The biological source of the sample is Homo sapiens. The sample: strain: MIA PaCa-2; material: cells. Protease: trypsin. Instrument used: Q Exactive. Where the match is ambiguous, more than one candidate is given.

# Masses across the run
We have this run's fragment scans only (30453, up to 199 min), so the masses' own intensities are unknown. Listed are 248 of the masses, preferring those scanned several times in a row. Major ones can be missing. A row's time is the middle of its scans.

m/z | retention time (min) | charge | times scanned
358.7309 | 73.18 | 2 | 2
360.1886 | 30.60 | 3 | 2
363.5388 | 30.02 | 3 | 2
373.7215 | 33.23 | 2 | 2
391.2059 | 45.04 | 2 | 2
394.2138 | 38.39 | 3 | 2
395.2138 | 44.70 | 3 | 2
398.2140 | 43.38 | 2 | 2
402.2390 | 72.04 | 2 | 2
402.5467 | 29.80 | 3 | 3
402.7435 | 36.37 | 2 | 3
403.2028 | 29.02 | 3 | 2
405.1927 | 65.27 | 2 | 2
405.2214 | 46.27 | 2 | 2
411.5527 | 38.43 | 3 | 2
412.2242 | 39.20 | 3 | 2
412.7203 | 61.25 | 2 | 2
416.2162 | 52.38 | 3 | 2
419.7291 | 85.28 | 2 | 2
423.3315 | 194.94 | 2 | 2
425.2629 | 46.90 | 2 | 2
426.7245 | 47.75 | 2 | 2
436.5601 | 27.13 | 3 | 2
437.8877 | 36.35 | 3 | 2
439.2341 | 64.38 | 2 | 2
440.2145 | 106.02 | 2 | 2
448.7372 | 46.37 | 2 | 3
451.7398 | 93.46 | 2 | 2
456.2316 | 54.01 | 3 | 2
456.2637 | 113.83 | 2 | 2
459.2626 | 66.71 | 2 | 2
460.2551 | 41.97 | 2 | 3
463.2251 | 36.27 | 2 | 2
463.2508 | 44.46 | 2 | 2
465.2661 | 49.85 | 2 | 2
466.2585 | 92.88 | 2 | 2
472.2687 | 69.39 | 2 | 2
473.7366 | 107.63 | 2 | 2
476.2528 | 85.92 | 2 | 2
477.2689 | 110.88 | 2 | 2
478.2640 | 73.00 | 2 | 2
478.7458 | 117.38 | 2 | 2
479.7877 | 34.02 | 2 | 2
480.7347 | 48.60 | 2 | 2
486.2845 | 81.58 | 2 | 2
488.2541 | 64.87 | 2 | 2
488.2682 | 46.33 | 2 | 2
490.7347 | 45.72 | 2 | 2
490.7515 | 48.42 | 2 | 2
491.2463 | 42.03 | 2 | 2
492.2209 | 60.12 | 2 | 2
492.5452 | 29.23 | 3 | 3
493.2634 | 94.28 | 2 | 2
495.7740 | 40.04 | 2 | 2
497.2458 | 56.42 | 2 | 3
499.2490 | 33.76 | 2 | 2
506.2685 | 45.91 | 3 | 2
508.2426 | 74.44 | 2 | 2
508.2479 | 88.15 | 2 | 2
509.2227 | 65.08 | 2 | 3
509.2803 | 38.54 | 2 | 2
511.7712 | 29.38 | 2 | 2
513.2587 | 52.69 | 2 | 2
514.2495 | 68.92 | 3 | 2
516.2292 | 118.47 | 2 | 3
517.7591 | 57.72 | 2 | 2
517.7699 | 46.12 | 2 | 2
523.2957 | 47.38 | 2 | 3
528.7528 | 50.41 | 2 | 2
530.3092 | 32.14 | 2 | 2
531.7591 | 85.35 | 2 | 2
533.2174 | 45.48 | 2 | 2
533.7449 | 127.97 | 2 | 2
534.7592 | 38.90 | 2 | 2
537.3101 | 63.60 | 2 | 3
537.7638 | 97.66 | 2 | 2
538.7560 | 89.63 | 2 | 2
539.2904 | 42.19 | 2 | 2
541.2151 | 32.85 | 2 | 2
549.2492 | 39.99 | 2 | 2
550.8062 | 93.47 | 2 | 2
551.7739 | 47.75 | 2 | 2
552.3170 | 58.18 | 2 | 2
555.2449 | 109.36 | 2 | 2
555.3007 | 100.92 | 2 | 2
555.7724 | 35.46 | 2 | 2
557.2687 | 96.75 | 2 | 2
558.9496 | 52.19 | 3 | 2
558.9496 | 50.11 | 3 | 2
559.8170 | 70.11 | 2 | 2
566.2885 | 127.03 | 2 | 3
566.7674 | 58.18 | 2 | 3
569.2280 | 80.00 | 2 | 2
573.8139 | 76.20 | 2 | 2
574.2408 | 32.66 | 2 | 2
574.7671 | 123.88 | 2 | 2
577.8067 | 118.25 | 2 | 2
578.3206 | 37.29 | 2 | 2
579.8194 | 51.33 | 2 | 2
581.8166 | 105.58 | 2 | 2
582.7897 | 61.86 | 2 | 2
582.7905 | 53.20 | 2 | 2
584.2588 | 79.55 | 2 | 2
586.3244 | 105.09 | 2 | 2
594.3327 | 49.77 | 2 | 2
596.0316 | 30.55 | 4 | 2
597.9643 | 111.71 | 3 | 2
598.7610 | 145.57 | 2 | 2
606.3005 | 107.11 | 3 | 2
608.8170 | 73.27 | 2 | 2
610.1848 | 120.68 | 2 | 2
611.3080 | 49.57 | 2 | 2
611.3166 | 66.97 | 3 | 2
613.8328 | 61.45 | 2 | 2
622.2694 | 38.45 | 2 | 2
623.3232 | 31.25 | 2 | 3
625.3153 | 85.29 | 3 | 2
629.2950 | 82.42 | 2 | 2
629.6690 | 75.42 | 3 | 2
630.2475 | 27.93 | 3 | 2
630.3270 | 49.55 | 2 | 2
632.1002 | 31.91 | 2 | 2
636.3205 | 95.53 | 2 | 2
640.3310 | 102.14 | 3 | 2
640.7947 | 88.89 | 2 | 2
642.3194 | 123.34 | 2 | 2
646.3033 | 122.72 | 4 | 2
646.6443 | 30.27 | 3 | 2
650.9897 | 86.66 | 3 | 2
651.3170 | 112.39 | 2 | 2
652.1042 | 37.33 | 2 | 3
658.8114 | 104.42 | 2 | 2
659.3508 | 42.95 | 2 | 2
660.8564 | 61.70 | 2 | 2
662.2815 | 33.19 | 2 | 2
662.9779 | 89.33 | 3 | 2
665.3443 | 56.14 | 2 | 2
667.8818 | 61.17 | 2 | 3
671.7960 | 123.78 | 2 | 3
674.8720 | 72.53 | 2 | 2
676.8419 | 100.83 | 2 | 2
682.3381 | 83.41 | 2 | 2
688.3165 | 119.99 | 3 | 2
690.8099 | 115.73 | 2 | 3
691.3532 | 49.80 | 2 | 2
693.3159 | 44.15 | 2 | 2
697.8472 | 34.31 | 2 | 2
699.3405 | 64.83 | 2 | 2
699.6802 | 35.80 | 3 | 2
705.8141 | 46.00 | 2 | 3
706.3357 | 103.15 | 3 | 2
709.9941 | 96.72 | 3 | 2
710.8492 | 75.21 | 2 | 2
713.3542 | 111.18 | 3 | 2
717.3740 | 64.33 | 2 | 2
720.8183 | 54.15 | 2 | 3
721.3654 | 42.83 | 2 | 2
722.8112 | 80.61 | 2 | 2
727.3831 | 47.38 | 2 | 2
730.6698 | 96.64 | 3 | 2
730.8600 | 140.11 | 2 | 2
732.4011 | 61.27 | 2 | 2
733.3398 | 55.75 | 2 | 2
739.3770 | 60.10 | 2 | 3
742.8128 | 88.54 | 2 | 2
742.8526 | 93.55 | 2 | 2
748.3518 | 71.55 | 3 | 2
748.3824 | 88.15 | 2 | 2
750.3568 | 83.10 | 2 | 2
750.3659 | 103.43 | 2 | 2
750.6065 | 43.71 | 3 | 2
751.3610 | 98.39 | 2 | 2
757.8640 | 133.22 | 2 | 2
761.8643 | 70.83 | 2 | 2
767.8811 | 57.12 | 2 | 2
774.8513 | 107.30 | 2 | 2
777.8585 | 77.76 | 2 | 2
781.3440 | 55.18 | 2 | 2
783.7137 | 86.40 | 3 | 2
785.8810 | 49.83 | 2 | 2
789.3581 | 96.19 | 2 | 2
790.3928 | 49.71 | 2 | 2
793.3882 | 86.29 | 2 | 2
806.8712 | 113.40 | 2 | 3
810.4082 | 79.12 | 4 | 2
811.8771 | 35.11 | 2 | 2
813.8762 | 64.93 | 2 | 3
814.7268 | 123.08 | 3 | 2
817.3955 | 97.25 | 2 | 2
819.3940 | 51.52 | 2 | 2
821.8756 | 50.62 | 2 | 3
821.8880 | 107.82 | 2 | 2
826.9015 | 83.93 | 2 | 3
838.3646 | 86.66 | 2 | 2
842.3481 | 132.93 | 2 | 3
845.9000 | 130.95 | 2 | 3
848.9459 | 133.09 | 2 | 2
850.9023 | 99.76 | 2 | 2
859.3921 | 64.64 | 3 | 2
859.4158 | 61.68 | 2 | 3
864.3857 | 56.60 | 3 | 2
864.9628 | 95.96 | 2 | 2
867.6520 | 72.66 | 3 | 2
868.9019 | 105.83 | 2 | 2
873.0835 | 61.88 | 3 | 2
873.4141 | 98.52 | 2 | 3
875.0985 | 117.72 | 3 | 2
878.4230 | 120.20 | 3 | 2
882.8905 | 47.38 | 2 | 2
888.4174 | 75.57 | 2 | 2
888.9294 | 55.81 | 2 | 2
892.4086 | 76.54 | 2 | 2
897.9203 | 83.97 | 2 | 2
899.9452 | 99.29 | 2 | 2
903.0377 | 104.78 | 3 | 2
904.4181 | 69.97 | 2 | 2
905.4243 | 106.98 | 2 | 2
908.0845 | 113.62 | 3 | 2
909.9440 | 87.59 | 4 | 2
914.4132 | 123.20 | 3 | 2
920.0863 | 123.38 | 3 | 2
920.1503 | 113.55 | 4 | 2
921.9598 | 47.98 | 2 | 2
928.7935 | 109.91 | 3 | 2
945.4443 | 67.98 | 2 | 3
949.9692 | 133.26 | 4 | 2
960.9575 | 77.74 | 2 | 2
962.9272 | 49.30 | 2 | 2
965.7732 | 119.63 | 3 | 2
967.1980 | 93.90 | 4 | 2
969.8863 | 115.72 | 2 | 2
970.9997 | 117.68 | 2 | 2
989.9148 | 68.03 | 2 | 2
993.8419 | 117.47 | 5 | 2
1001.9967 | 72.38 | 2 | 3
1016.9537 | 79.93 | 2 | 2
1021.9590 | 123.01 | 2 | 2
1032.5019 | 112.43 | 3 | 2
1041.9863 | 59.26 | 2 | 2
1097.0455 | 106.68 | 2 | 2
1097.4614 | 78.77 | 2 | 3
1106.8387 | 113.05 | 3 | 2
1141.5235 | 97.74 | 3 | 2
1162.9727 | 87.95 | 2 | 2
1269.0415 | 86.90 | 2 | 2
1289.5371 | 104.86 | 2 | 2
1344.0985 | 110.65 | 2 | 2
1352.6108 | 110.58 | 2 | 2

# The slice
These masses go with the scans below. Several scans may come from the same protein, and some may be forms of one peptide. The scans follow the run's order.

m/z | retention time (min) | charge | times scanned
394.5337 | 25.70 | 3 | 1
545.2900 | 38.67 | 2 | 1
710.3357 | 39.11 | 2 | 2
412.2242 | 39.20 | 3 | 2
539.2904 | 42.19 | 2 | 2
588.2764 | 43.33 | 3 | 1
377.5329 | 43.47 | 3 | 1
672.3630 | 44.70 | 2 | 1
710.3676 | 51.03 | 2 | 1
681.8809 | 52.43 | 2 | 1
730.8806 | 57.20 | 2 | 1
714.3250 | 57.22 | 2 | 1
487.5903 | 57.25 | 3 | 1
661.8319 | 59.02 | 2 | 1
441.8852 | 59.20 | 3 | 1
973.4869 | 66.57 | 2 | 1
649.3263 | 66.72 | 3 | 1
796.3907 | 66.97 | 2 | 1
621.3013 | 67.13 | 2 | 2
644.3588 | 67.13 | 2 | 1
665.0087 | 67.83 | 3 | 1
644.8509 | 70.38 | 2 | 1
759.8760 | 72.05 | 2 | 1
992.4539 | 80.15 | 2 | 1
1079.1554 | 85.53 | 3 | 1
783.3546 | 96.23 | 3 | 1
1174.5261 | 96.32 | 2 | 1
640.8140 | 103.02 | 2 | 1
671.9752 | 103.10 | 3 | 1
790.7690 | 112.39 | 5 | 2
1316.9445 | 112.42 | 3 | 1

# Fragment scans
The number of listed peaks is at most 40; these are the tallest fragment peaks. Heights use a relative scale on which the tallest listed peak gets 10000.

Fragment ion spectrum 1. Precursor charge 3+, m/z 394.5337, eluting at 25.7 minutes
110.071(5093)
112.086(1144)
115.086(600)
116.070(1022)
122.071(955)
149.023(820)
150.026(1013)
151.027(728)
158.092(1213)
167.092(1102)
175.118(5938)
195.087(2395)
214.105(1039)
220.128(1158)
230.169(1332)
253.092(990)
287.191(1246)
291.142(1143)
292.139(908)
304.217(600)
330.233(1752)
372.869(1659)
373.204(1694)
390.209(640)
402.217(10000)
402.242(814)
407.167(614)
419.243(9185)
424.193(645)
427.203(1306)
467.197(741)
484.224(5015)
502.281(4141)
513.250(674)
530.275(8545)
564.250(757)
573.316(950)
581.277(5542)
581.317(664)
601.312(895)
Best match: (+229.16)-GDQAPGHDR
Confidence: confident
Protein: Synaptotagmin-like protein 1 (SYTL1, Q8IYJ3)
Fragment annotation:
- 175.118: y_1
- 427.203: y_3
- 214.105: y_3++
- 484.224: y_4
- 581.277: y_5
- 291.142: y_5++
- 287.191: b_1
- 402.217: b_2
- 530.275: b_3
- 601.312: b_4
- 158.092: y_1-NH3
- 467.197: y_4-NH3
- 564.250: y_5-NH3
- 513.250: b_3-NH3
- 502.281: a_3
- 573.316: a_4
- 167.092: internal-GH-CO
- 195.087: internal-GH
- 253.092: internal-HD
- 292.139: internal-PGH
- 407.167: internal-PGHD
- 110.071: H immonium
- 112.086: R-NH3 immonium
- 230.169: tag ion

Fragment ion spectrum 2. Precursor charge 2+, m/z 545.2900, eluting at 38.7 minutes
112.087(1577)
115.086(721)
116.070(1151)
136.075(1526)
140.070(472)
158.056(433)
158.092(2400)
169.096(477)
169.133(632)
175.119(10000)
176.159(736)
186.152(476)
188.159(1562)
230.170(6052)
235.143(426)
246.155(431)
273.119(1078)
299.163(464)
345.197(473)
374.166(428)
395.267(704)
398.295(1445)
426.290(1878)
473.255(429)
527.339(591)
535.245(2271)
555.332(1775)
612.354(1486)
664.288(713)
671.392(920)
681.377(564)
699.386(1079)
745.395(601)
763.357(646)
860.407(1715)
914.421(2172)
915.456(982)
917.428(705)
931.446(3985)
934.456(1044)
Best match: (+229.16)-PVEGSTDR
Confidence: confident
Protein: Poly(rC)-binding protein 2 (PCBP2, Q15366)
Fragment annotation:
- 175.119: y_1
- 535.245: y_5
- 664.288: y_6
- 763.357: y_7
- 426.290: b_2
- 555.332: b_3
- 612.354: b_4
- 699.386: b_5
- 915.456: b_7
- 158.092: y_1-NH3
- 273.119: y_2-NH3
- 374.166: y_3-NH3
- 681.377: b_5-H2O
- 398.295: a_2
- 527.339: a_3
- 671.392: a_5
- 112.087: R-NH3 immonium
- 230.170: tag ion

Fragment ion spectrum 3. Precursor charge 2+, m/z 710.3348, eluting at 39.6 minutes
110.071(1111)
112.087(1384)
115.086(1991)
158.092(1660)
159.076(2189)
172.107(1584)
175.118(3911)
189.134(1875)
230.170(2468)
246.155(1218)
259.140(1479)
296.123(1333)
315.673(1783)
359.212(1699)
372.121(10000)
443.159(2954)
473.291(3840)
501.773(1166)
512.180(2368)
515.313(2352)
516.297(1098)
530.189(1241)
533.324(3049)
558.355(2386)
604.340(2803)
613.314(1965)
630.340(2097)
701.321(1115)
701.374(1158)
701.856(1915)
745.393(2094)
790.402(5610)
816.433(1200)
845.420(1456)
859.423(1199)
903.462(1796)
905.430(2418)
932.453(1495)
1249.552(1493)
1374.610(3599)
Best match: unidentified

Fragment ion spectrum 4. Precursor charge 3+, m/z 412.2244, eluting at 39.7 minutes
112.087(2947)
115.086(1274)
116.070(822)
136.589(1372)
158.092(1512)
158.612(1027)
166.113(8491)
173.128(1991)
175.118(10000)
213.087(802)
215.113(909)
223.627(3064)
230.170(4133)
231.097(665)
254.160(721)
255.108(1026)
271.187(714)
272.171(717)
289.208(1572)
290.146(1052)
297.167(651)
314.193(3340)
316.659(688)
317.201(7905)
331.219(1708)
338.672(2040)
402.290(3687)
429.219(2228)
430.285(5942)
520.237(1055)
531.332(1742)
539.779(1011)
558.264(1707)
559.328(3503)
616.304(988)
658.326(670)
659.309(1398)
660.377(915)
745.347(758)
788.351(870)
Best match: (+229.16)-SLETEN(+0.98)RR
Confidence: confident
Protein: Keratin, type I cytoskeletal 18 (KRT18, P05783) (or a close relative)
Fragment annotation:
- 175.118: y_1
- 331.219: y_2
- 166.113: y_2++
- 223.627: y_3++
- 338.672: y_5++
- 317.201: b_1
- 430.285: b_2
- 559.328: b_3
- 660.377: b_4
- 158.092: y_1-NH3
- 314.193: y_2-NH3
- 429.219: y_3-NH3
- 215.113: y_3-NH3++
- 558.264: y_4-NH3
- 658.326: y_5-H2O
- 659.309: y_5-NH3
- 788.351: y_6-NH3
- 289.208: a_1
- 402.290: a_2
- 531.332: a_3
- 213.087: internal-ET-H2O
- 231.097: internal-ET
- 112.087: R-NH3 immonium
- 230.170: tag ion

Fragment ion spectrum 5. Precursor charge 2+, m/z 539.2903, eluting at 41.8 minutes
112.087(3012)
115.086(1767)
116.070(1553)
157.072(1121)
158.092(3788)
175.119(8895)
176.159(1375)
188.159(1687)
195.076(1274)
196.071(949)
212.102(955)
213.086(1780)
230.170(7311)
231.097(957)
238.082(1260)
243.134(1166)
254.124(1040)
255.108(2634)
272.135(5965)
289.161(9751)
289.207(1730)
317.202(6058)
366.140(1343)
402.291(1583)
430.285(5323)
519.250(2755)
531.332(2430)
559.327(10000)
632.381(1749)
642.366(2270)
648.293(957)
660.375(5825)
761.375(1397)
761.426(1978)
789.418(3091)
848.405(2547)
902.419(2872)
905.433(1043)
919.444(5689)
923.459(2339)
Compared with scan 4, this peptide measures about 157.09 Da lighter. Shared peaks include that scan's b_1, b_2, b_3, b_4 and y_1.
Best match: (+229.16)-SLETENR
Confidence: confident
Protein: Keratin, type I cytoskeletal 18 (KRT18, P05783) (or a close relative)
Fragment annotation:
- 175.119: y_1
- 289.161: y_2
- 519.250: y_4
- 648.293: y_5
- 761.375: y_6
- 317.202: b_1
- 430.285: b_2
- 559.327: b_3
- 660.375: b_4
- 789.418: b_5
- 158.092: y_1-NH3
- 272.135: y_2-NH3
- 642.366: b_4-H2O
- 289.207: a_1
- 402.291: a_2
- 531.332: a_3
- 632.381: a_4
- 761.426: a_5
- 213.086: internal-ET-H2O
- 231.097: internal-ET
- 243.134: internal-LE
- 112.087: R-NH3 immonium
- 230.170: tag ion

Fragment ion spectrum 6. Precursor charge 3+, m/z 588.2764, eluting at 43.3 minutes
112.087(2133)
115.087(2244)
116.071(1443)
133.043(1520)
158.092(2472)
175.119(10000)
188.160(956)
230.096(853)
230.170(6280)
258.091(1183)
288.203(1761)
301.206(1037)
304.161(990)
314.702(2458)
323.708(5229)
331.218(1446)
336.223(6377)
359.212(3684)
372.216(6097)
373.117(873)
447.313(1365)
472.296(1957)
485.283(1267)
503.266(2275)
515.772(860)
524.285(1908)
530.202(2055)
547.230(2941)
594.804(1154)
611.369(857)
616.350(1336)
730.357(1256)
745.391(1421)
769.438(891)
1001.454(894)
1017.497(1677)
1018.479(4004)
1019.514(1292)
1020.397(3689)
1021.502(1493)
Best match: (+229.16)-EIRN(+0.98)GC(+57.02)QQPC(+57.02)DR
Confidence: confident
Protein: C-Maf-inducing protein (CMIP, Q8IY22)
Fragment annotation:
- 175.119: y_1
- 547.230: y_4
- 1020.397: y_8
- 359.212: b_1
- 472.296: b_2
- 314.702: b_3++
- 372.216: b_4++
- 158.092: y_1-NH3
- 530.202: y_4-NH3
- 611.369: b_3-NH3
- 331.218: a_1
- 230.096: internal-PC(+57.02)-CO
- 258.091: internal-PC(+57.02)
- 373.117: internal-PC(+57.02)D
- 112.087: R-NH3 immonium
- 133.043: C(cam) immonium
- 230.170: tag ion

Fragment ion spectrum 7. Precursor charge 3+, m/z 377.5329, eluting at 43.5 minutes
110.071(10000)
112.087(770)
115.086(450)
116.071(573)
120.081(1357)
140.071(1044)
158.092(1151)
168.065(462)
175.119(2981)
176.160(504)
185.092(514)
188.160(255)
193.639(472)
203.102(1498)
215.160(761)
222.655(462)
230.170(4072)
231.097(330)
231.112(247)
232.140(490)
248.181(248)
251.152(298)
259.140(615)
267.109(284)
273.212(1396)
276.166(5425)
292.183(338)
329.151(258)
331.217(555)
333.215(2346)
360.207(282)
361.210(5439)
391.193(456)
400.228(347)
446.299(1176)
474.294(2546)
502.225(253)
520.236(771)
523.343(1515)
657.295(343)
Best match: (+229.16)-MIHEDTR
Confidence: confident
Protein: Pogo transposable element with ZNF domain (POGZ, Q7Z3K3)
Fragment annotation:
- 175.119: y_1
- 276.166: y_2
- 391.193: y_3
- 520.236: y_4
- 657.295: y_5
- 329.151: y_5++
- 361.210: b_1
- 474.294: b_2
- 158.092: y_1-NH3
- 259.140: y_2-NH3
- 502.225: y_4-H2O
- 333.215: a_1
- 446.299: a_2
- 251.152: internal-IH
- 267.109: internal-HE
- 110.071: H immonium
- 112.087: R-NH3 immonium
- 230.170: tag ion

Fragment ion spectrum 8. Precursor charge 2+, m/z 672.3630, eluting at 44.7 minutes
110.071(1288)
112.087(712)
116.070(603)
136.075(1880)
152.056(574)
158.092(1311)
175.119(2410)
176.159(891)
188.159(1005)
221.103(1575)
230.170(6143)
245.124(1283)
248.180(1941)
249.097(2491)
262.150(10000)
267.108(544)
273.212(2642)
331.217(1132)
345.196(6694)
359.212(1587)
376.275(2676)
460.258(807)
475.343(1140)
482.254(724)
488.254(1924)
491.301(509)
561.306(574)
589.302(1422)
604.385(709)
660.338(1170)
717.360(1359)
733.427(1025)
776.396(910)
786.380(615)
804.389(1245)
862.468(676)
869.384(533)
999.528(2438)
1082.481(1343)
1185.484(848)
Best match: (+229.16)-N(+0.98)HEEEVK(+229.16)
Confidence: confident
Protein: Keratin, type I cytoskeletal 18 (KRT18, P05783) (or a close relative)
Fragment annotation:
- 376.275: y_1
- 475.343: y_2
- 604.385: y_3
- 733.427: y_4
- 862.468: y_5
- 999.528: y_6
- 345.196: b_1
- 482.254: b_2
- 869.384: b_5
- 110.071: H immonium
- 230.170: tag ion

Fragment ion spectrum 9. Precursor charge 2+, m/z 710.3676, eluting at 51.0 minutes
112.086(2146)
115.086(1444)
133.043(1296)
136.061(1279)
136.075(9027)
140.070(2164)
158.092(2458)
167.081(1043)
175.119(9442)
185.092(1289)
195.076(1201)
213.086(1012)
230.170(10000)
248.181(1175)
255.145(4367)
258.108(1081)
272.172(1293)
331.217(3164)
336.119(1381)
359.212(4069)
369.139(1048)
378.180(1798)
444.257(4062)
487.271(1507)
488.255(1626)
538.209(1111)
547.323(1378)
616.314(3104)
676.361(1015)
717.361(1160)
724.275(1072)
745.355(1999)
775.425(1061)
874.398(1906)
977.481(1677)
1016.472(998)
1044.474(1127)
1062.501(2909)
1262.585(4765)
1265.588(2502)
Best match: (+229.16)-EQLSSSDTAPR
Confidence: leaning
Protein: Basic helix-loop-helix ARNT-like protein 1 (BMAL1, O00327), if the peptide is right
Fragment annotation:
- 175.119: y_1
- 272.172: y_2
- 444.257: y_4
- 359.212: b_1
- 487.271: b_2
- 158.092: y_1-NH3
- 255.145: y_2-NH3
- 331.217: a_1
- 112.086: R-NH3 immonium
- 230.170: tag ion

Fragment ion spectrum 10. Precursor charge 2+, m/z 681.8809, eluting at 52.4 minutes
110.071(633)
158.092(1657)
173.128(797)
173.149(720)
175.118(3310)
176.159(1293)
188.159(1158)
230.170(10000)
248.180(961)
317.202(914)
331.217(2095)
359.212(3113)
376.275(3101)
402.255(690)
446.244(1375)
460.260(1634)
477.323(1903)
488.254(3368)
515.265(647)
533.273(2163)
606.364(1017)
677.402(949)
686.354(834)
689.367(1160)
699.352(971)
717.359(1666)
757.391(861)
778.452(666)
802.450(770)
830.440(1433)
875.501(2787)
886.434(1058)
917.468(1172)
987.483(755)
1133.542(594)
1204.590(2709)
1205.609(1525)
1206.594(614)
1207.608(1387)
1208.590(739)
Best match: (+229.16)-EEPTAETK(+229.16)
Confidence: confident
Protein: tRNA (adenine(58)-N(1))-methyltransferase non-catalytic subunit TRM6 (TRMT6, Q9UJA5)
Fragment annotation:
- 376.275: y_1
- 477.323: y_2
- 606.364: y_3
- 677.402: y_4
- 778.452: y_5
- 875.501: y_6
- 359.212: b_1
- 488.254: b_2
- 686.354: b_4
- 757.391: b_5
- 886.434: b_6
- 987.483: b_7
- 331.217: a_1
- 460.260: a_2
- 230.170: tag ion

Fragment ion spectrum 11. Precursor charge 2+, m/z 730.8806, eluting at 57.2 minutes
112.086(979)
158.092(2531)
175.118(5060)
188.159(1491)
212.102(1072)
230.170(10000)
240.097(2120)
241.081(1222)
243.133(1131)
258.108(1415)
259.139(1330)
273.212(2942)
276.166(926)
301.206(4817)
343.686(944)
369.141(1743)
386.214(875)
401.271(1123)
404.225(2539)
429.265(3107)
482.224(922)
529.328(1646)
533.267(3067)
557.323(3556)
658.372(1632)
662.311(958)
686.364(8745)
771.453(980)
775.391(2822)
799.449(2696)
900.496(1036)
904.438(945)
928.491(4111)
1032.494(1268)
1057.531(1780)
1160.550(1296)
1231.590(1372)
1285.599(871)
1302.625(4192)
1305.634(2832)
Best match: (+229.16)-AQQELEEQTR
Confidence: confident
Protein: Moesin (MSN, P26038)
Fragment annotation:
- 175.118: y_1
- 276.166: y_2
- 404.225: y_3
- 533.267: y_4
- 662.311: y_5
- 775.391: y_6
- 904.438: y_7
- 1032.494: y_8
- 1160.550: y_9
- 301.206: b_1
- 429.265: b_2
- 557.323: b_3
- 686.364: b_4
- 799.449: b_5
- 928.491: b_6
- 1057.531: b_7
- 158.092: y_1-NH3
- 259.139: y_2-NH3
- 386.214: y_3-H2O
- 273.212: a_1
- 401.271: a_2
- 529.328: a_3
- 658.372: a_4
- 771.453: a_5
- 900.496: a_6
- 240.097: internal-QE-H2O
- 243.133: internal-EL
- 258.108: internal-QE
- 112.086: R-NH3 immonium
- 230.170: tag ion

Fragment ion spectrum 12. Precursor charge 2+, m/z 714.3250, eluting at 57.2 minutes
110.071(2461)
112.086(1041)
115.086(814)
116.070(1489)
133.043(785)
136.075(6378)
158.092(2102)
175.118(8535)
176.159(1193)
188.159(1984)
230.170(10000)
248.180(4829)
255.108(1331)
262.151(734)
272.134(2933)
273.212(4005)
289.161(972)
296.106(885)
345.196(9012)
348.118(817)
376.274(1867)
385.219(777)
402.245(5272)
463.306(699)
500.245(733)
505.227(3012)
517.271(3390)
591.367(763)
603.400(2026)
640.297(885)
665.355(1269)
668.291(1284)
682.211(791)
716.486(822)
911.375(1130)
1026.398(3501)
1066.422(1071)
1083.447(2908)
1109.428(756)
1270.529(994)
Best match: (+229.16)-N(+0.98)C(+57.02)YQDDINR
Confidence: confident
Protein: Ubiquitin carboxyl-terminal hydrolase 8 (USP8, P40818)
Fragment annotation:
- 175.118: y_1
- 289.161: y_2
- 402.245: y_3
- 517.271: y_4
- 1083.447: y_8
- 345.196: b_1
- 505.227: b_2
- 668.291: b_3
- 911.375: b_5
- 1026.398: b_6
- 158.092: y_1-NH3
- 272.134: y_2-NH3
- 385.219: y_3-NH3
- 500.245: y_4-NH3
- 1066.422: y_8-NH3
- 640.297: a_3
- 112.086: R-NH3 immonium
- 133.043: C(cam) immonium
- 136.075: Y immonium
- 230.170: tag ion

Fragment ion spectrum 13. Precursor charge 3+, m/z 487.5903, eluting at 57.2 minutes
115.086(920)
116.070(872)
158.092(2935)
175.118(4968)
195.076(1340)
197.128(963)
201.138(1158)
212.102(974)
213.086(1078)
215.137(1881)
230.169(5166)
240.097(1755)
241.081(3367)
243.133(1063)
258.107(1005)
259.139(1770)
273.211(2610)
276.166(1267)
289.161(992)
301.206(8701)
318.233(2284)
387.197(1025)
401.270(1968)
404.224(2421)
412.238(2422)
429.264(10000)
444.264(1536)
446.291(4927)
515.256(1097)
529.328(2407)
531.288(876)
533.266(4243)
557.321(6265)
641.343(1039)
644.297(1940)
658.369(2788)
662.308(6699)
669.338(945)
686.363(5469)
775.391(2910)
The same neutral mass as scan 11, at another charge and at about the same time. Recurring here: that scan's b_3, b_4, y_1, y_2, y_3, y_4, y_5 and y_6.
Best match: (+229.16)-AQQELEEQTR
Confidence: confident
Protein: Moesin (MSN, P26038)
Fragment annotation:
- 175.118: y_1
- 276.166: y_2
- 404.224: y_3
- 533.266: y_4
- 662.308: y_5
- 775.391: y_6
- 301.206: b_1
- 429.264: b_2
- 557.321: b_3
- 686.363: b_4
- 158.092: y_1-NH3
- 259.139: y_2-NH3
- 387.197: y_3-NH3
- 515.256: y_4-H2O
- 644.297: y_5-H2O
- 412.238: b_2-NH3
- 669.338: b_4-NH3
- 273.211: a_1
- 401.270: a_2
- 529.328: a_3
- 658.369: a_4
- 215.137: internal-EL-CO
- 240.097: internal-QE-H2O
- 243.133: internal-EL
- 258.107: internal-QE
- 230.169: tag ion

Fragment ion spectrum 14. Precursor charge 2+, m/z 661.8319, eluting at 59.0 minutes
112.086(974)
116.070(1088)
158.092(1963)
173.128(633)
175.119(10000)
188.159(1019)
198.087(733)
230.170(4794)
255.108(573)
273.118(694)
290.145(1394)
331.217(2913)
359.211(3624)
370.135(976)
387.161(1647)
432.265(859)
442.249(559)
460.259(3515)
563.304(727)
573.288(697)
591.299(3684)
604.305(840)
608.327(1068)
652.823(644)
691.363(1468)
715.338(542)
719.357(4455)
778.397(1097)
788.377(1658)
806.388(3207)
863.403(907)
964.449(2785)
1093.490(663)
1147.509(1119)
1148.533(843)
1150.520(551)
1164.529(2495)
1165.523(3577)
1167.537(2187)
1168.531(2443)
Best match: (+229.16)-ETMQSLNDR
Confidence: confident
Protein: Keratin, type I cytoskeletal 18 (KRT18, P05783) (or a close relative)
Fragment annotation:
- 175.119: y_1
- 290.145: y_2
- 604.305: y_5
- 863.403: y_7
- 964.449: y_8
- 359.211: b_1
- 460.259: b_2
- 591.299: b_3
- 719.357: b_4
- 806.388: b_5
- 1148.533: b_8
- 158.092: y_1-NH3
- 273.118: y_2-NH3
- 387.161: y_3-NH3
- 715.338: y_6-NH3
- 442.249: b_2-H2O
- 573.288: b_3-H2O
- 788.377: b_5-H2O
- 331.217: a_1
- 432.265: a_2
- 563.304: a_3
- 691.363: a_4
- 778.397: a_5
- 652.823: prec-H2O++
- 112.086: R-NH3 immonium
- 230.170: tag ion

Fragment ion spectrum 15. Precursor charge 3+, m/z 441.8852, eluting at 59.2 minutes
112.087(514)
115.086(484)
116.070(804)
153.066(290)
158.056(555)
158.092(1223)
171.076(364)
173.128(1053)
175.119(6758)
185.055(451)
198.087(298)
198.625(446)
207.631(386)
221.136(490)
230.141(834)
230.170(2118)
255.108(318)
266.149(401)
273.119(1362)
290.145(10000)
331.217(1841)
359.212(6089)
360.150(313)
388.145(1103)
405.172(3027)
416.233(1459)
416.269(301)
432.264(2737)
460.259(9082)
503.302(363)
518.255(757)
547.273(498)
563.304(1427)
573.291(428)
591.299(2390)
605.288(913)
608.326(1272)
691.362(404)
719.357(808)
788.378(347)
Against scan 14, this peptide measures about 0.98 Da heavier. Shared peaks include scan 14's b_1, b_2, b_3, b_4, y_1 and y_2. Shifted by that mass: that scan's y_5 to 605.288.
Best match: (+229.16)-ETMQSLN(+0.98)DR
Confidence: confident
Protein: Keratin, type I cytoskeletal 18 (KRT18, P05783) (or a close relative)
Fragment annotation:
- 175.119: y_1
- 290.145: y_2
- 405.172: y_3
- 518.255: y_4
- 605.288: y_5
- 359.212: b_1
- 460.259: b_2
- 591.299: b_3
- 719.357: b_4
- 158.092: y_1-NH3
- 273.119: y_2-NH3
- 388.145: y_3-NH3
- 573.291: b_3-H2O
- 788.378: b_5-H2O
- 331.217: a_1
- 432.264: a_2
- 563.304: a_3
- 691.362: a_4
- 112.087: R-NH3 immonium
- 230.170: tag ion

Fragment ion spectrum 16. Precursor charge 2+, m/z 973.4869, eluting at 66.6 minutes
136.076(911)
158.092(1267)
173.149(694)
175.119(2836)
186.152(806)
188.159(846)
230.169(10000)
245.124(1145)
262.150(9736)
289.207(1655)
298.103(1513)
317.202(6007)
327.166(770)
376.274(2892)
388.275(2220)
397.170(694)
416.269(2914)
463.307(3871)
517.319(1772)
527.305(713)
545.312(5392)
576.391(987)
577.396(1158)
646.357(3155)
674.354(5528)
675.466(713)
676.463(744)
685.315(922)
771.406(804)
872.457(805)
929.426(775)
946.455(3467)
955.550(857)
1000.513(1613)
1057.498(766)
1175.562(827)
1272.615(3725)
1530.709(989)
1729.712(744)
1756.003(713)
Best match: (+229.16)-SVEEPTQPGGTGLSDSR
Confidence: confident
Protein: Kinesin light chain 2 (KLC2, Q9H0B6)
Fragment annotation:
- 175.119: y_1
- 262.150: y_2
- 946.455: y_10
- 1175.562: y_12
- 1272.615: y_13
- 1530.709: y_15
- 317.202: b_1
- 416.269: b_2
- 545.312: b_3
- 674.354: b_4
- 771.406: b_5
- 872.457: b_6
- 1000.513: b_7
- 158.092: y_1-NH3
- 245.124: y_2-NH3
- 929.426: y_10-NH3
- 1057.498: y_11-NH3
- 527.305: b_3-H2O
- 289.207: a_1
- 388.275: a_2
- 517.319: a_3
- 646.357: a_4
- 327.166: internal-PTQ
- 230.169: tag ion

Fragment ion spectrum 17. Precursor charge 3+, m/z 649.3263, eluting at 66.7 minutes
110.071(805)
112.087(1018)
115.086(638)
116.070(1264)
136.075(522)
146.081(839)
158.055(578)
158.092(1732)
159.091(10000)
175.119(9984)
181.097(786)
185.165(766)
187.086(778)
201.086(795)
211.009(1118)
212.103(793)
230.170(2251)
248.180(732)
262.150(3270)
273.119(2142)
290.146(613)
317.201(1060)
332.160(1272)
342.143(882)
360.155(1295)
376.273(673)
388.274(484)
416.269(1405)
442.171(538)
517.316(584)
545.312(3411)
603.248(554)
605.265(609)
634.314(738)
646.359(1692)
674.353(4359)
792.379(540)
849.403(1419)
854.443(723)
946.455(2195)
The same neutral mass as scan 16, at another charge and at about the same time. Recurring here: scan 16's b_1, b_2, b_3, b_4, y_1, y_2 and y_10.
Best match: (+229.16)-SVEEPTQPGGTGLSDSR
Confidence: confident
Protein: Kinesin light chain 2 (KLC2, Q9H0B6)
Fragment annotation:
- 175.119: y_1
- 262.150: y_2
- 634.314: y_6
- 792.379: y_8
- 849.403: y_9
- 946.455: y_10
- 317.201: b_1
- 416.269: b_2
- 545.312: b_3
- 674.353: b_4
- 158.092: y_1-NH3
- 854.443: b_6-H2O
- 388.274: a_2
- 517.316: a_3
- 646.359: a_4
- 212.103: internal-PGG
- 273.119: internal-GGTG
- 112.087: R-NH3 immonium
- 230.170: tag ion

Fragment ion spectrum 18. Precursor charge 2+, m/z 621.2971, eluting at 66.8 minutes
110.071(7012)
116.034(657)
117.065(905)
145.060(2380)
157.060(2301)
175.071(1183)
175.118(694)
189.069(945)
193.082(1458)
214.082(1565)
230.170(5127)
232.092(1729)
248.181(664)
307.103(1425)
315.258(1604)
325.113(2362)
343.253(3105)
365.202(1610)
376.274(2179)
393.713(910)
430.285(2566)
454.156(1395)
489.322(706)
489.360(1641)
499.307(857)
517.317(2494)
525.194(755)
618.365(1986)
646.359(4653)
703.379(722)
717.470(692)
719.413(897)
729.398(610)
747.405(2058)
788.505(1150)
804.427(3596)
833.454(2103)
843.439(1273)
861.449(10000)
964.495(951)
Best match: (+229.16)-LSSETGGMGSS
Confidence: confident
Protein: Poly(rC)-binding protein 2 (PCBP2, Q15366)
Fragment annotation:
- 193.082: y_2
- 343.253: b_1
- 430.285: b_2
- 517.317: b_3
- 646.359: b_4
- 747.405: b_5
- 804.427: b_6
- 861.449: b_7
- 175.071: y_2-H2O
- 232.092: y_3-H2O
- 499.307: b_3-H2O
- 729.398: b_5-H2O
- 843.439: b_7-H2O
- 315.258: a_1
- 489.322: a_3
- 618.365: a_4
- 719.413: a_5
- 833.454: a_7
- 117.065: internal-GS-CO
- 145.060: internal-GS
- 189.069: internal-GM
- 230.170: tag ion

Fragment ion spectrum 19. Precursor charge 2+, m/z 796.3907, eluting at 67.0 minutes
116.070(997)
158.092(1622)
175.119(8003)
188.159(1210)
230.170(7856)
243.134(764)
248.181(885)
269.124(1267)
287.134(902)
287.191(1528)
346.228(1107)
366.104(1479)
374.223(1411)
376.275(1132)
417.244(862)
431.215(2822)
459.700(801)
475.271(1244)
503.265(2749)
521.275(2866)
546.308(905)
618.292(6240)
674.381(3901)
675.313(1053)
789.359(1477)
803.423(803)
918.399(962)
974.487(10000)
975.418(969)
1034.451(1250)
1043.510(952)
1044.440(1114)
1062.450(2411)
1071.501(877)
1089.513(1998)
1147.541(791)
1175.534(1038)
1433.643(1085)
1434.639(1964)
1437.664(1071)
Best match: (+229.16)-GSEN(+0.98)GNEGSLLER
Confidence: confident
Protein: Protein PRRC2B (PRRC2B, Q5JSZ5)
Fragment annotation:
- 175.119: y_1
- 417.244: y_3
- 674.381: y_6
- 803.423: y_7
- 974.487: y_9
- 1089.513: y_10
- 287.191: b_1
- 374.223: b_2
- 503.265: b_3
- 618.292: b_4
- 675.313: b_5
- 789.359: b_6
- 918.399: b_7
- 975.418: b_8
- 1062.450: b_9
- 1175.534: b_10
- 158.092: y_1-NH3
- 287.134: y_2-NH3
- 1071.501: y_10-H2O
- 1044.440: b_9-H2O
- 346.228: a_2
- 475.271: a_3
- 1034.451: a_9
- 1147.541: a_10
- 243.134: internal-LE
- 230.170: tag ion

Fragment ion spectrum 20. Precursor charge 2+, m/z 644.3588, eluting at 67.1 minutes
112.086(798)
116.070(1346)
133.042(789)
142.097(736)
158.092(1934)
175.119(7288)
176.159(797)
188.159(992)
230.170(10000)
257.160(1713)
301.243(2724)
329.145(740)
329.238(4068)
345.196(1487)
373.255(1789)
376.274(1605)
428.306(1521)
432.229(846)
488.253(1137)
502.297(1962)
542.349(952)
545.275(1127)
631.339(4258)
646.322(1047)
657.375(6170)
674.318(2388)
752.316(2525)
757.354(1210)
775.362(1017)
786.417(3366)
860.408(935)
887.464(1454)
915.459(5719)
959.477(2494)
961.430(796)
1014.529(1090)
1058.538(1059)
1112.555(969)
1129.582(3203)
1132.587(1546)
Best match: (+229.16)-VVNDEEVVR
Confidence: confident
Protein: Small subunit processome component 20 homolog (UTP20, O75691)
Fragment annotation:
- 175.119: y_1
- 373.255: y_3
- 502.297: y_4
- 631.339: y_5
- 860.408: y_7
- 959.477: y_8
- 329.238: b_1
- 428.306: b_2
- 542.349: b_3
- 657.375: b_4
- 786.417: b_5
- 915.459: b_6
- 1014.529: b_7
- 158.092: y_1-NH3
- 257.160: y_2-NH3
- 301.243: a_1
- 887.464: a_6
- 329.145: internal-VND
- 112.086: R-NH3 immonium
- 230.170: tag ion

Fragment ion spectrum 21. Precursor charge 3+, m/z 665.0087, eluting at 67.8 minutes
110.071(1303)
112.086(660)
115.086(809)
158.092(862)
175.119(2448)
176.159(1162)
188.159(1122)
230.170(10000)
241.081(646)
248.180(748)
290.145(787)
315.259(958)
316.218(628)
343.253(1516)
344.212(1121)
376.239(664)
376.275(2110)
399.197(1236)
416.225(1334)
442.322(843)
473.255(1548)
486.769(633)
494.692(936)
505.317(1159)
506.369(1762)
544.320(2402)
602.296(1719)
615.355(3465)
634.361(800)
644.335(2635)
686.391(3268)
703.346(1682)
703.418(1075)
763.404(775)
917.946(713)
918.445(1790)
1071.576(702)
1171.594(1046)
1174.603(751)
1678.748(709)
Best match: (+229.16)-NEETLREEEEEK(+229.16)
Confidence: confident
Protein: Small ribosomal subunit protein mS25 (MRPS25, P82663)
Fragment annotation:
- 376.275: y_1
- 505.317: y_2
- 634.361: y_3
- 763.404: y_4
- 344.212: b_1
- 473.255: b_2
- 602.296: b_3
- 703.346: b_4
- 486.769: b_6++
- 316.218: a_1
- 112.086: R-NH3 immonium
- 230.170: tag ion

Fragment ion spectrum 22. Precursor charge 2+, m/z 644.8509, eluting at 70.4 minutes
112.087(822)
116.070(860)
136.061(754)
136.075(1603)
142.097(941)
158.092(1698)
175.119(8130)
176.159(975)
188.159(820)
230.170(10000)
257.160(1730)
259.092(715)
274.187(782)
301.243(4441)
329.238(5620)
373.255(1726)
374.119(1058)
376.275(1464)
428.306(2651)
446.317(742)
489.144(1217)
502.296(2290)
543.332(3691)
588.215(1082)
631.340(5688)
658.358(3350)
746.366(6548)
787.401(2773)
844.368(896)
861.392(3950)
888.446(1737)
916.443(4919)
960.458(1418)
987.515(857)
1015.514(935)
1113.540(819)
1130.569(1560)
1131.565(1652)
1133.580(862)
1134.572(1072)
Against scan 20, the neutral mass is about 0.98 Da heavier. The peaks in common include scan 20's b_1, b_2, y_1, y_3, y_4 and y_5. Shifted by that mass: that scan's b_3 to 543.332, b_4 to 658.358, b_5 to 787.401, b_6 to 916.443, b_7 to 1015.514.
Best match: (+229.16)-VVN(+0.98)DEEVVR
Confidence: confident
Protein: Small subunit processome component 20 homolog (UTP20, O75691)
Fragment annotation:
- 175.119: y_1
- 274.187: y_2
- 373.255: y_3
- 502.296: y_4
- 631.340: y_5
- 746.366: y_6
- 861.392: y_7
- 960.458: y_8
- 329.238: b_1
- 428.306: b_2
- 543.332: b_3
- 658.358: b_4
- 787.401: b_5
- 916.443: b_6
- 1015.514: b_7
- 158.092: y_1-NH3
- 257.160: y_2-NH3
- 844.368: y_7-NH3
- 301.243: a_1
- 888.446: a_6
- 987.515: a_7
- 259.092: internal-EE
- 374.119: internal-DEE
- 489.144: internal-N(+0.98)DEE
- 112.087: R-NH3 immonium
- 230.170: tag ion

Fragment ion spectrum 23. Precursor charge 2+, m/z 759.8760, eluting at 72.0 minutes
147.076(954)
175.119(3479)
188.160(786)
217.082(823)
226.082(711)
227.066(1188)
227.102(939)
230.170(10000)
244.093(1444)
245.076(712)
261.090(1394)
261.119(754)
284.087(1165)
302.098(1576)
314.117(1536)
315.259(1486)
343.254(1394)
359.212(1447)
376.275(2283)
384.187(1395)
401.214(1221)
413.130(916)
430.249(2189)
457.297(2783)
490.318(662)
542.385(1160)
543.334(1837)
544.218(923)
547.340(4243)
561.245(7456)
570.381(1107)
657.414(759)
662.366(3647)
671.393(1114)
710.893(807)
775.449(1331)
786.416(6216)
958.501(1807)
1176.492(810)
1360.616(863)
Best match: (+229.16)-INISEGN(+0.98)C(+57.02)PER
Confidence: confident
Protein: Poly(rC)-binding protein 2 (PCBP2, Q15366) (or a close relative)
Fragment annotation:
- 175.119: y_1
- 401.214: y_3
- 561.245: y_4
- 1176.492: y_10
- 343.254: b_1
- 457.297: b_2
- 570.381: b_3
- 657.414: b_4
- 958.501: b_7
- 384.187: y_3-NH3
- 544.218: y_4-NH3
- 315.259: a_1
- 542.385: a_3
- 284.087: internal-EGN(+0.98)-H2O
- 302.098: internal-EGN(+0.98)
- 230.170: tag ion

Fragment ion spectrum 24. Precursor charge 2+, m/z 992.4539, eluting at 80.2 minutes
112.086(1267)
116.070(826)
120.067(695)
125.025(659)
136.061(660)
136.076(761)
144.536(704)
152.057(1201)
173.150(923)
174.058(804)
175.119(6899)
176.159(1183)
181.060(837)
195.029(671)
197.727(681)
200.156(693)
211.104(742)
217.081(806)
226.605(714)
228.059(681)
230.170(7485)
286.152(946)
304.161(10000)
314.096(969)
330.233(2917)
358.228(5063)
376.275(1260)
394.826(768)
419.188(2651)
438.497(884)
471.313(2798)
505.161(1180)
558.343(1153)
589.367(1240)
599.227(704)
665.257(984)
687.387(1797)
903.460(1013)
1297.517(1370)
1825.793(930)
Best match: (+229.16)-QLSESESSLEMDDER
Confidence: confident
Protein: Coiled-coil domain-containing protein 6 (CCDC6, Q16204)
Fragment annotation:
- 175.119: y_1
- 304.161: y_2
- 419.188: y_3
- 665.257: y_5
- 1297.517: y_11
- 358.228: b_1
- 471.313: b_2
- 558.343: b_3
- 687.387: b_4
- 903.460: b_6
- 286.152: y_2-H2O
- 330.233: a_1
- 217.081: internal-SE
- 112.086: R-NH3 immonium
- 230.170: tag ion

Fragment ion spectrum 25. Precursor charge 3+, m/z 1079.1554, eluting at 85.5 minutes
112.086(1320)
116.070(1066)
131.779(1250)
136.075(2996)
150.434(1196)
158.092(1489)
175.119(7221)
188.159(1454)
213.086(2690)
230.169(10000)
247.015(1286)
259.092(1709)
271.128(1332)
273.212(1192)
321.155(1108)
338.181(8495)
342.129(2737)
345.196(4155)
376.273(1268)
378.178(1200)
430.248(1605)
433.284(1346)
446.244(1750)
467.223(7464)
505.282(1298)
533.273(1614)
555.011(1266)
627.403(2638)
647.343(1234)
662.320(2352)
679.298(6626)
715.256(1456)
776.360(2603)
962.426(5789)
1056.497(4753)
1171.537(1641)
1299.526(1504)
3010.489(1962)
Best match: (+229.16)-DTSENADGQSDENK(+229.16)DDYTIPDEYR
Confidence: confident
Protein: Matrin-3 (MATR3, P43243)
Fragment annotation:
- 175.119: y_1
- 338.181: y_2
- 467.223: y_3
- 679.298: y_5
- 1056.497: y_8
- 1171.537: y_9
- 345.196: b_1
- 446.244: b_2
- 533.273: b_3
- 662.320: b_4
- 776.360: b_5
- 962.426: b_7
- 158.092: y_1-NH3
- 321.155: y_2-NH3
- 505.282: a_3
- 213.086: internal-PD
- 342.129: internal-PDE
- 112.086: R-NH3 immonium
- 136.075: Y immonium
- 230.169: tag ion

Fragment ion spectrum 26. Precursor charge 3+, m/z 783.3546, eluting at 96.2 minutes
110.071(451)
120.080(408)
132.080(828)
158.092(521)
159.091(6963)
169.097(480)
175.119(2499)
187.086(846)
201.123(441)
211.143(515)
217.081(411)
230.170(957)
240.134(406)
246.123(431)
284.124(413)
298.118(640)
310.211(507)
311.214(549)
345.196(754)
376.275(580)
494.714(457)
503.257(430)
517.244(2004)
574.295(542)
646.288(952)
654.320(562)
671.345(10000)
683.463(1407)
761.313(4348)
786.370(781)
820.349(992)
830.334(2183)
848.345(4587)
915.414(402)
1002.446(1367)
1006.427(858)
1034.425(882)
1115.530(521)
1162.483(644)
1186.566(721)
Best match: (+229.16)-DGDEDSWQALSEDPAAQER
Confidence: confident
Protein: Metallo-beta-lactamase domain-containing protein 1 (MBLAC1, A4D2B0)
Fragment annotation:
- 175.119: y_1
- 503.257: y_4
- 574.295: y_5
- 671.345: y_6
- 786.370: y_7
- 915.414: y_8
- 1002.446: y_9
- 1115.530: y_10
- 1186.566: y_11
- 345.196: b_1
- 517.244: b_3
- 646.288: b_4
- 761.313: b_5
- 848.345: b_6
- 1034.425: b_7
- 1162.483: b_8
- 158.092: y_1-NH3
- 654.320: y_6-NH3
- 830.334: b_6-H2O
- 820.349: a_6
- 1006.427: a_7
- 169.097: internal-PA
- 201.123: internal-LS
- 217.081: internal-SE
- 240.134: internal-PAA
- 284.124: internal-DPA
- 159.091: W immonium
- 230.170: tag ion

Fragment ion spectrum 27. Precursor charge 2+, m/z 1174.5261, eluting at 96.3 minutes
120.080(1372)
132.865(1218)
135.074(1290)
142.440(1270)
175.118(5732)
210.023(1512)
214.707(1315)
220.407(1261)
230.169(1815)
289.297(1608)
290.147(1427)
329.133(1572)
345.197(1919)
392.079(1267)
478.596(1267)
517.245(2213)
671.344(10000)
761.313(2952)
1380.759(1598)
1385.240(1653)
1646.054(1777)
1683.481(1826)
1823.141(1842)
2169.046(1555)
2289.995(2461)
The same neutral mass as scan 26, in a different charge state and at about the same time. The peaks in common include that scan's b_1, b_3, b_5, y_1 and y_6.
Best match: (+229.16)-DGDEDSWQALSEDPAAQER
Confidence: fairly confident
Protein: Metallo-beta-lactamase domain-containing protein 1 (MBLAC1, A4D2B0)
Fragment annotation:
- 175.118: y_1
- 671.344: y_6
- 345.197: b_1
- 517.245: b_3
- 761.313: b_5
- 230.169: tag ion

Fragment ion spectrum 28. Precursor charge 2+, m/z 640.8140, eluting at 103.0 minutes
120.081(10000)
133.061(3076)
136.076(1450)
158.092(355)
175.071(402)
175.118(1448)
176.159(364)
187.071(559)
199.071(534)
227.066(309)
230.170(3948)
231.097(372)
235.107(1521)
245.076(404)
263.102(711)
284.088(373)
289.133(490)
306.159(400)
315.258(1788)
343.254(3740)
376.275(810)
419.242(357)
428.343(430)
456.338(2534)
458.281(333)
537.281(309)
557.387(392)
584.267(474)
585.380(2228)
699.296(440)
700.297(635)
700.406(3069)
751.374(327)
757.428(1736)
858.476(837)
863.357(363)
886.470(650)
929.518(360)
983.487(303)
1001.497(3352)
Best match: (+229.16)-LLEDGEDFN
Confidence: confident
Protein: Keratin, type I cytoskeletal 18 (KRT18, P05783) (or a close relative)
Fragment annotation:
- 133.061: y_1
- 343.254: b_1
- 456.338: b_2
- 585.380: b_3
- 700.406: b_4
- 757.428: b_5
- 886.470: b_6
- 1001.497: b_7
- 263.102: y_2-NH3
- 983.487: b_7-H2O
- 315.258: a_1
- 428.343: a_2
- 557.387: a_3
- 858.476: a_6
- 187.071: internal-GE
- 227.066: internal-ED-H2O
- 245.076: internal-ED
- 120.081: F immonium
- 230.170: tag ion

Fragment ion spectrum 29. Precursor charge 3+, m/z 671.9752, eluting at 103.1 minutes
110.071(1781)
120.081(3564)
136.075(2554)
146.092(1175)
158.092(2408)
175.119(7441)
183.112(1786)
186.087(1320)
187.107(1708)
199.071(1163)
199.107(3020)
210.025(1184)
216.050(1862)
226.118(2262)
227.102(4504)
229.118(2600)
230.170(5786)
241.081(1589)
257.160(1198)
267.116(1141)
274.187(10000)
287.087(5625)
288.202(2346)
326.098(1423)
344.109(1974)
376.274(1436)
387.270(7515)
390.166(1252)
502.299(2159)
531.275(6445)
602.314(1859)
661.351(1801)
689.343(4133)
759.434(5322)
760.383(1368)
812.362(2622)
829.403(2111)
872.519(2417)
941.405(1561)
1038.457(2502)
Best match: (+229.16)-WDASASEPEYMEDVR
Confidence: confident
Protein: Mitofusin-1 (MFN1, Q8IWA4)
Fragment annotation:
- 175.119: y_1
- 274.187: y_2
- 812.362: y_6
- 941.405: y_7
- 1038.457: y_8
- 531.275: b_2
- 602.314: b_3
- 689.343: b_4
- 760.383: b_5
- 158.092: y_1-NH3
- 257.160: y_2-NH3
- 829.403: b_6-H2O
- 661.351: a_4
- 390.166: internal-PEY
- 136.075: Y immonium
- 230.170: tag ion

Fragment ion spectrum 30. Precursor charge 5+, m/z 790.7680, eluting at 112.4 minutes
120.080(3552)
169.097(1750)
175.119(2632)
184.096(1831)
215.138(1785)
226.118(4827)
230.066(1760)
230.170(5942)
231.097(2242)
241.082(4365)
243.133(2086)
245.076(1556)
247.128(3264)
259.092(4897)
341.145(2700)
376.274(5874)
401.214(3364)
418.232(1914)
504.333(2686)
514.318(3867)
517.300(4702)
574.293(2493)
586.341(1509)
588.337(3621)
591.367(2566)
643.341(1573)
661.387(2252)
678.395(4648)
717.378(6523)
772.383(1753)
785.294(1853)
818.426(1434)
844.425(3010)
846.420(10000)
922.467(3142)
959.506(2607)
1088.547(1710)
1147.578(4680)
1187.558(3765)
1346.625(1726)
Best match: (+229.16)-GMVAEEIEEEPAAGDDEELEEEAVPQDESSQK(+229.16) with an M+2 precursor
Confidence: fairly confident
Protein: Small subunit processome component 20 homolog (UTP20, O75691)
Fragment annotation:
- 376.274: y_1
- 504.333: y_2
- 591.367: y_3
- 678.395: y_4
- 922.467: y_6
- 1147.578: y_8
- 574.293: y_8++
- 418.232: b_2
- 517.300: b_3
- 588.337: b_4
- 717.378: b_5
- 846.420: b_6
- 959.506: b_7
- 1088.547: b_8
- 1346.625: b_10
- 818.426: a_6
- 169.097: internal-PA
- 215.138: internal-EI-CO
- 226.118: internal-PQ
- 231.097: internal-EE-CO
- 241.082: internal-EE-H2O
- 243.133: internal-EI
- 245.076: internal-DE
- 259.092: internal-EE
- 341.145: internal-PQD
- 230.170: tag ion

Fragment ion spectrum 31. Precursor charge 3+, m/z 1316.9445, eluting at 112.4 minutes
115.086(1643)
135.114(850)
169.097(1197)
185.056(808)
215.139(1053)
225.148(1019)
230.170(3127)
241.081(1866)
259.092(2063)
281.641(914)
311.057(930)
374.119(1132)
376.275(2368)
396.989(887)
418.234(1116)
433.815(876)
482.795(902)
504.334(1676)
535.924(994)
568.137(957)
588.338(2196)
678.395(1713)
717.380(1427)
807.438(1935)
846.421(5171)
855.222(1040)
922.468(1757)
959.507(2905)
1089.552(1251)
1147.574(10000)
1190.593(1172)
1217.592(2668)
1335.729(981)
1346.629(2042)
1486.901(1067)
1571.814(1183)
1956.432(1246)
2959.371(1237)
Best match: (+229.16)-GMVAEEIEEEPAAGDDEELEEEAVPQDESSQK(+229.16) with an M+1 precursor
Confidence: fairly confident
Protein: Small subunit processome component 20 homolog (UTP20, O75691)
Fragment annotation:
- 376.275: y_1
- 504.334: y_2
- 678.395: y_4
- 807.438: y_5
- 922.468: y_6
- 1147.574: y_8
- 418.234: b_2
- 588.338: b_4
- 717.380: b_5
- 846.421: b_6
- 959.507: b_7
- 1217.592: b_9
- 1346.629: b_10
- 169.097: internal-PA
- 241.081: internal-EE-H2O
- 259.092: internal-EE
- 374.119: internal-DEE
- 230.170: tag ion

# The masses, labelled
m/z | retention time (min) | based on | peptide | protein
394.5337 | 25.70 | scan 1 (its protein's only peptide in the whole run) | (+229.16)-GDQAPGHDR | SYTL1 (rests on one peptide)
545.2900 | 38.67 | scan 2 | (+229.16)-PVEGSTDR | PCBP2
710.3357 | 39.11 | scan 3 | not assigned | -
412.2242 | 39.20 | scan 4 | (+229.16)-SLETEN(+0.98)RR | KRT18 (or a close relative)
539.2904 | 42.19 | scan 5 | (+229.16)-SLETENR | KRT18 (or a close relative)
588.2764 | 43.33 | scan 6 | (+229.16)-EIRN(+0.98)GC(+57.02)QQPC(+57.02)DR | CMIP
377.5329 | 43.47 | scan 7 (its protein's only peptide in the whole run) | (+229.16)-MIHEDTR | POGZ (rests on one peptide)
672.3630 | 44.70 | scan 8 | (+229.16)-N(+0.98)HEEEVK(+229.16) | KRT18 (or a close relative)
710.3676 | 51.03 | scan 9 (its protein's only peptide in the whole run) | (+229.16)-EQLSSSDTAPR (uncertain) | BMAL1, if the peptide is right (rests on one peptide)
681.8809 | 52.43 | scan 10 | (+229.16)-EEPTAETK(+229.16) | TRMT6
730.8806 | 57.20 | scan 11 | (+229.16)-AQQELEEQTR | MSN
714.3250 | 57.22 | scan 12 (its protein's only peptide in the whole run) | (+229.16)-N(+0.98)C(+57.02)YQDDINR | USP8 (rests on one peptide)
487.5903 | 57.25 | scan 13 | (+229.16)-AQQELEEQTR | MSN
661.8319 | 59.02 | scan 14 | (+229.16)-ETMQSLNDR | KRT18 (or a close relative)
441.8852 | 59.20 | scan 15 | (+229.16)-ETMQSLN(+0.98)DR | KRT18 (or a close relative)
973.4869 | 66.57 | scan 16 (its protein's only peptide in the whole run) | (+229.16)-SVEEPTQPGGTGLSDSR | KLC2 (rests on one peptide)
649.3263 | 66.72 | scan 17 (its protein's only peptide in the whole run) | (+229.16)-SVEEPTQPGGTGLSDSR | KLC2 (rests on one peptide)
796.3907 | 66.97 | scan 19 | (+229.16)-GSEN(+0.98)GNEGSLLER | PRRC2B
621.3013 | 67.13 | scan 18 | (+229.16)-LSSETGGMGSS | PCBP2
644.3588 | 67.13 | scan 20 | (+229.16)-VVNDEEVVR | UTP20
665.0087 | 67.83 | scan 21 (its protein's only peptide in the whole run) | (+229.16)-NEETLREEEEEK(+229.16) | MRPS25 (rests on one peptide)
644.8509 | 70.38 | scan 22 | (+229.16)-VVN(+0.98)DEEVVR | UTP20
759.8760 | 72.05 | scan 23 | (+229.16)-INISEGN(+0.98)C(+57.02)PER | PCBP2 (or a close relative)
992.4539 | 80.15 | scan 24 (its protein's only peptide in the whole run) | (+229.16)-QLSESESSLEMDDER | CCDC6 (rests on one peptide)
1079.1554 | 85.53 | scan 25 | (+229.16)-DTSENADGQSDENK(+229.16)DDYTIPDEYR | MATR3
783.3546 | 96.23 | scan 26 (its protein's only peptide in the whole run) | (+229.16)-DGDEDSWQALSEDPAAQER | MBLAC1 (rests on one peptide)
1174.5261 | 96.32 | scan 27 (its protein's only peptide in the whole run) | (+229.16)-DGDEDSWQALSEDPAAQER | MBLAC1 (rests on one peptide)
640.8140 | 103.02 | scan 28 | (+229.16)-LLEDGEDFN | KRT18 (or a close relative)
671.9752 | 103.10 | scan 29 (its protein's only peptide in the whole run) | (+229.16)-WDASASEPEYMEDVR | MFN1 (rests on one peptide)
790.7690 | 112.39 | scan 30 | (+229.16)-GMVAEEIEEEPAAGDDEELEEEAVPQDESSQK(+229.16) with an M+2 precursor | UTP20
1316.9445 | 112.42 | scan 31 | (+229.16)-GMVAEEIEEEPAAGDDEELEEEAVPQDESSQK(+229.16) with an M+1 precursor | UTP20

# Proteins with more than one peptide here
- Scans 2, 18 and 23: 3 peptides of Poly(rC)-binding protein 2 (PCBP2, Q15366). These scans cover residues 47-57, 326-333 and 355-365 of its 365 residues. 1 of the peptides could also come from a close relative.
- Scans 4, 5, 8, 14, 15 and 28: 5 peptides of Keratin, type I cytoskeletal 18 (KRT18, P05783). These scans cover residues 82-90, 100-107, 216-222 and 383-391 of its 430 residues. 1 of the peptides could also come from a close relative.
- Scans 20, 22, 30 and 31: 2 peptides of Small subunit processome component 20 homolog (UTP20, O75691). These scans cover residues 873-904 and 1812-1820 of its 2785 residues.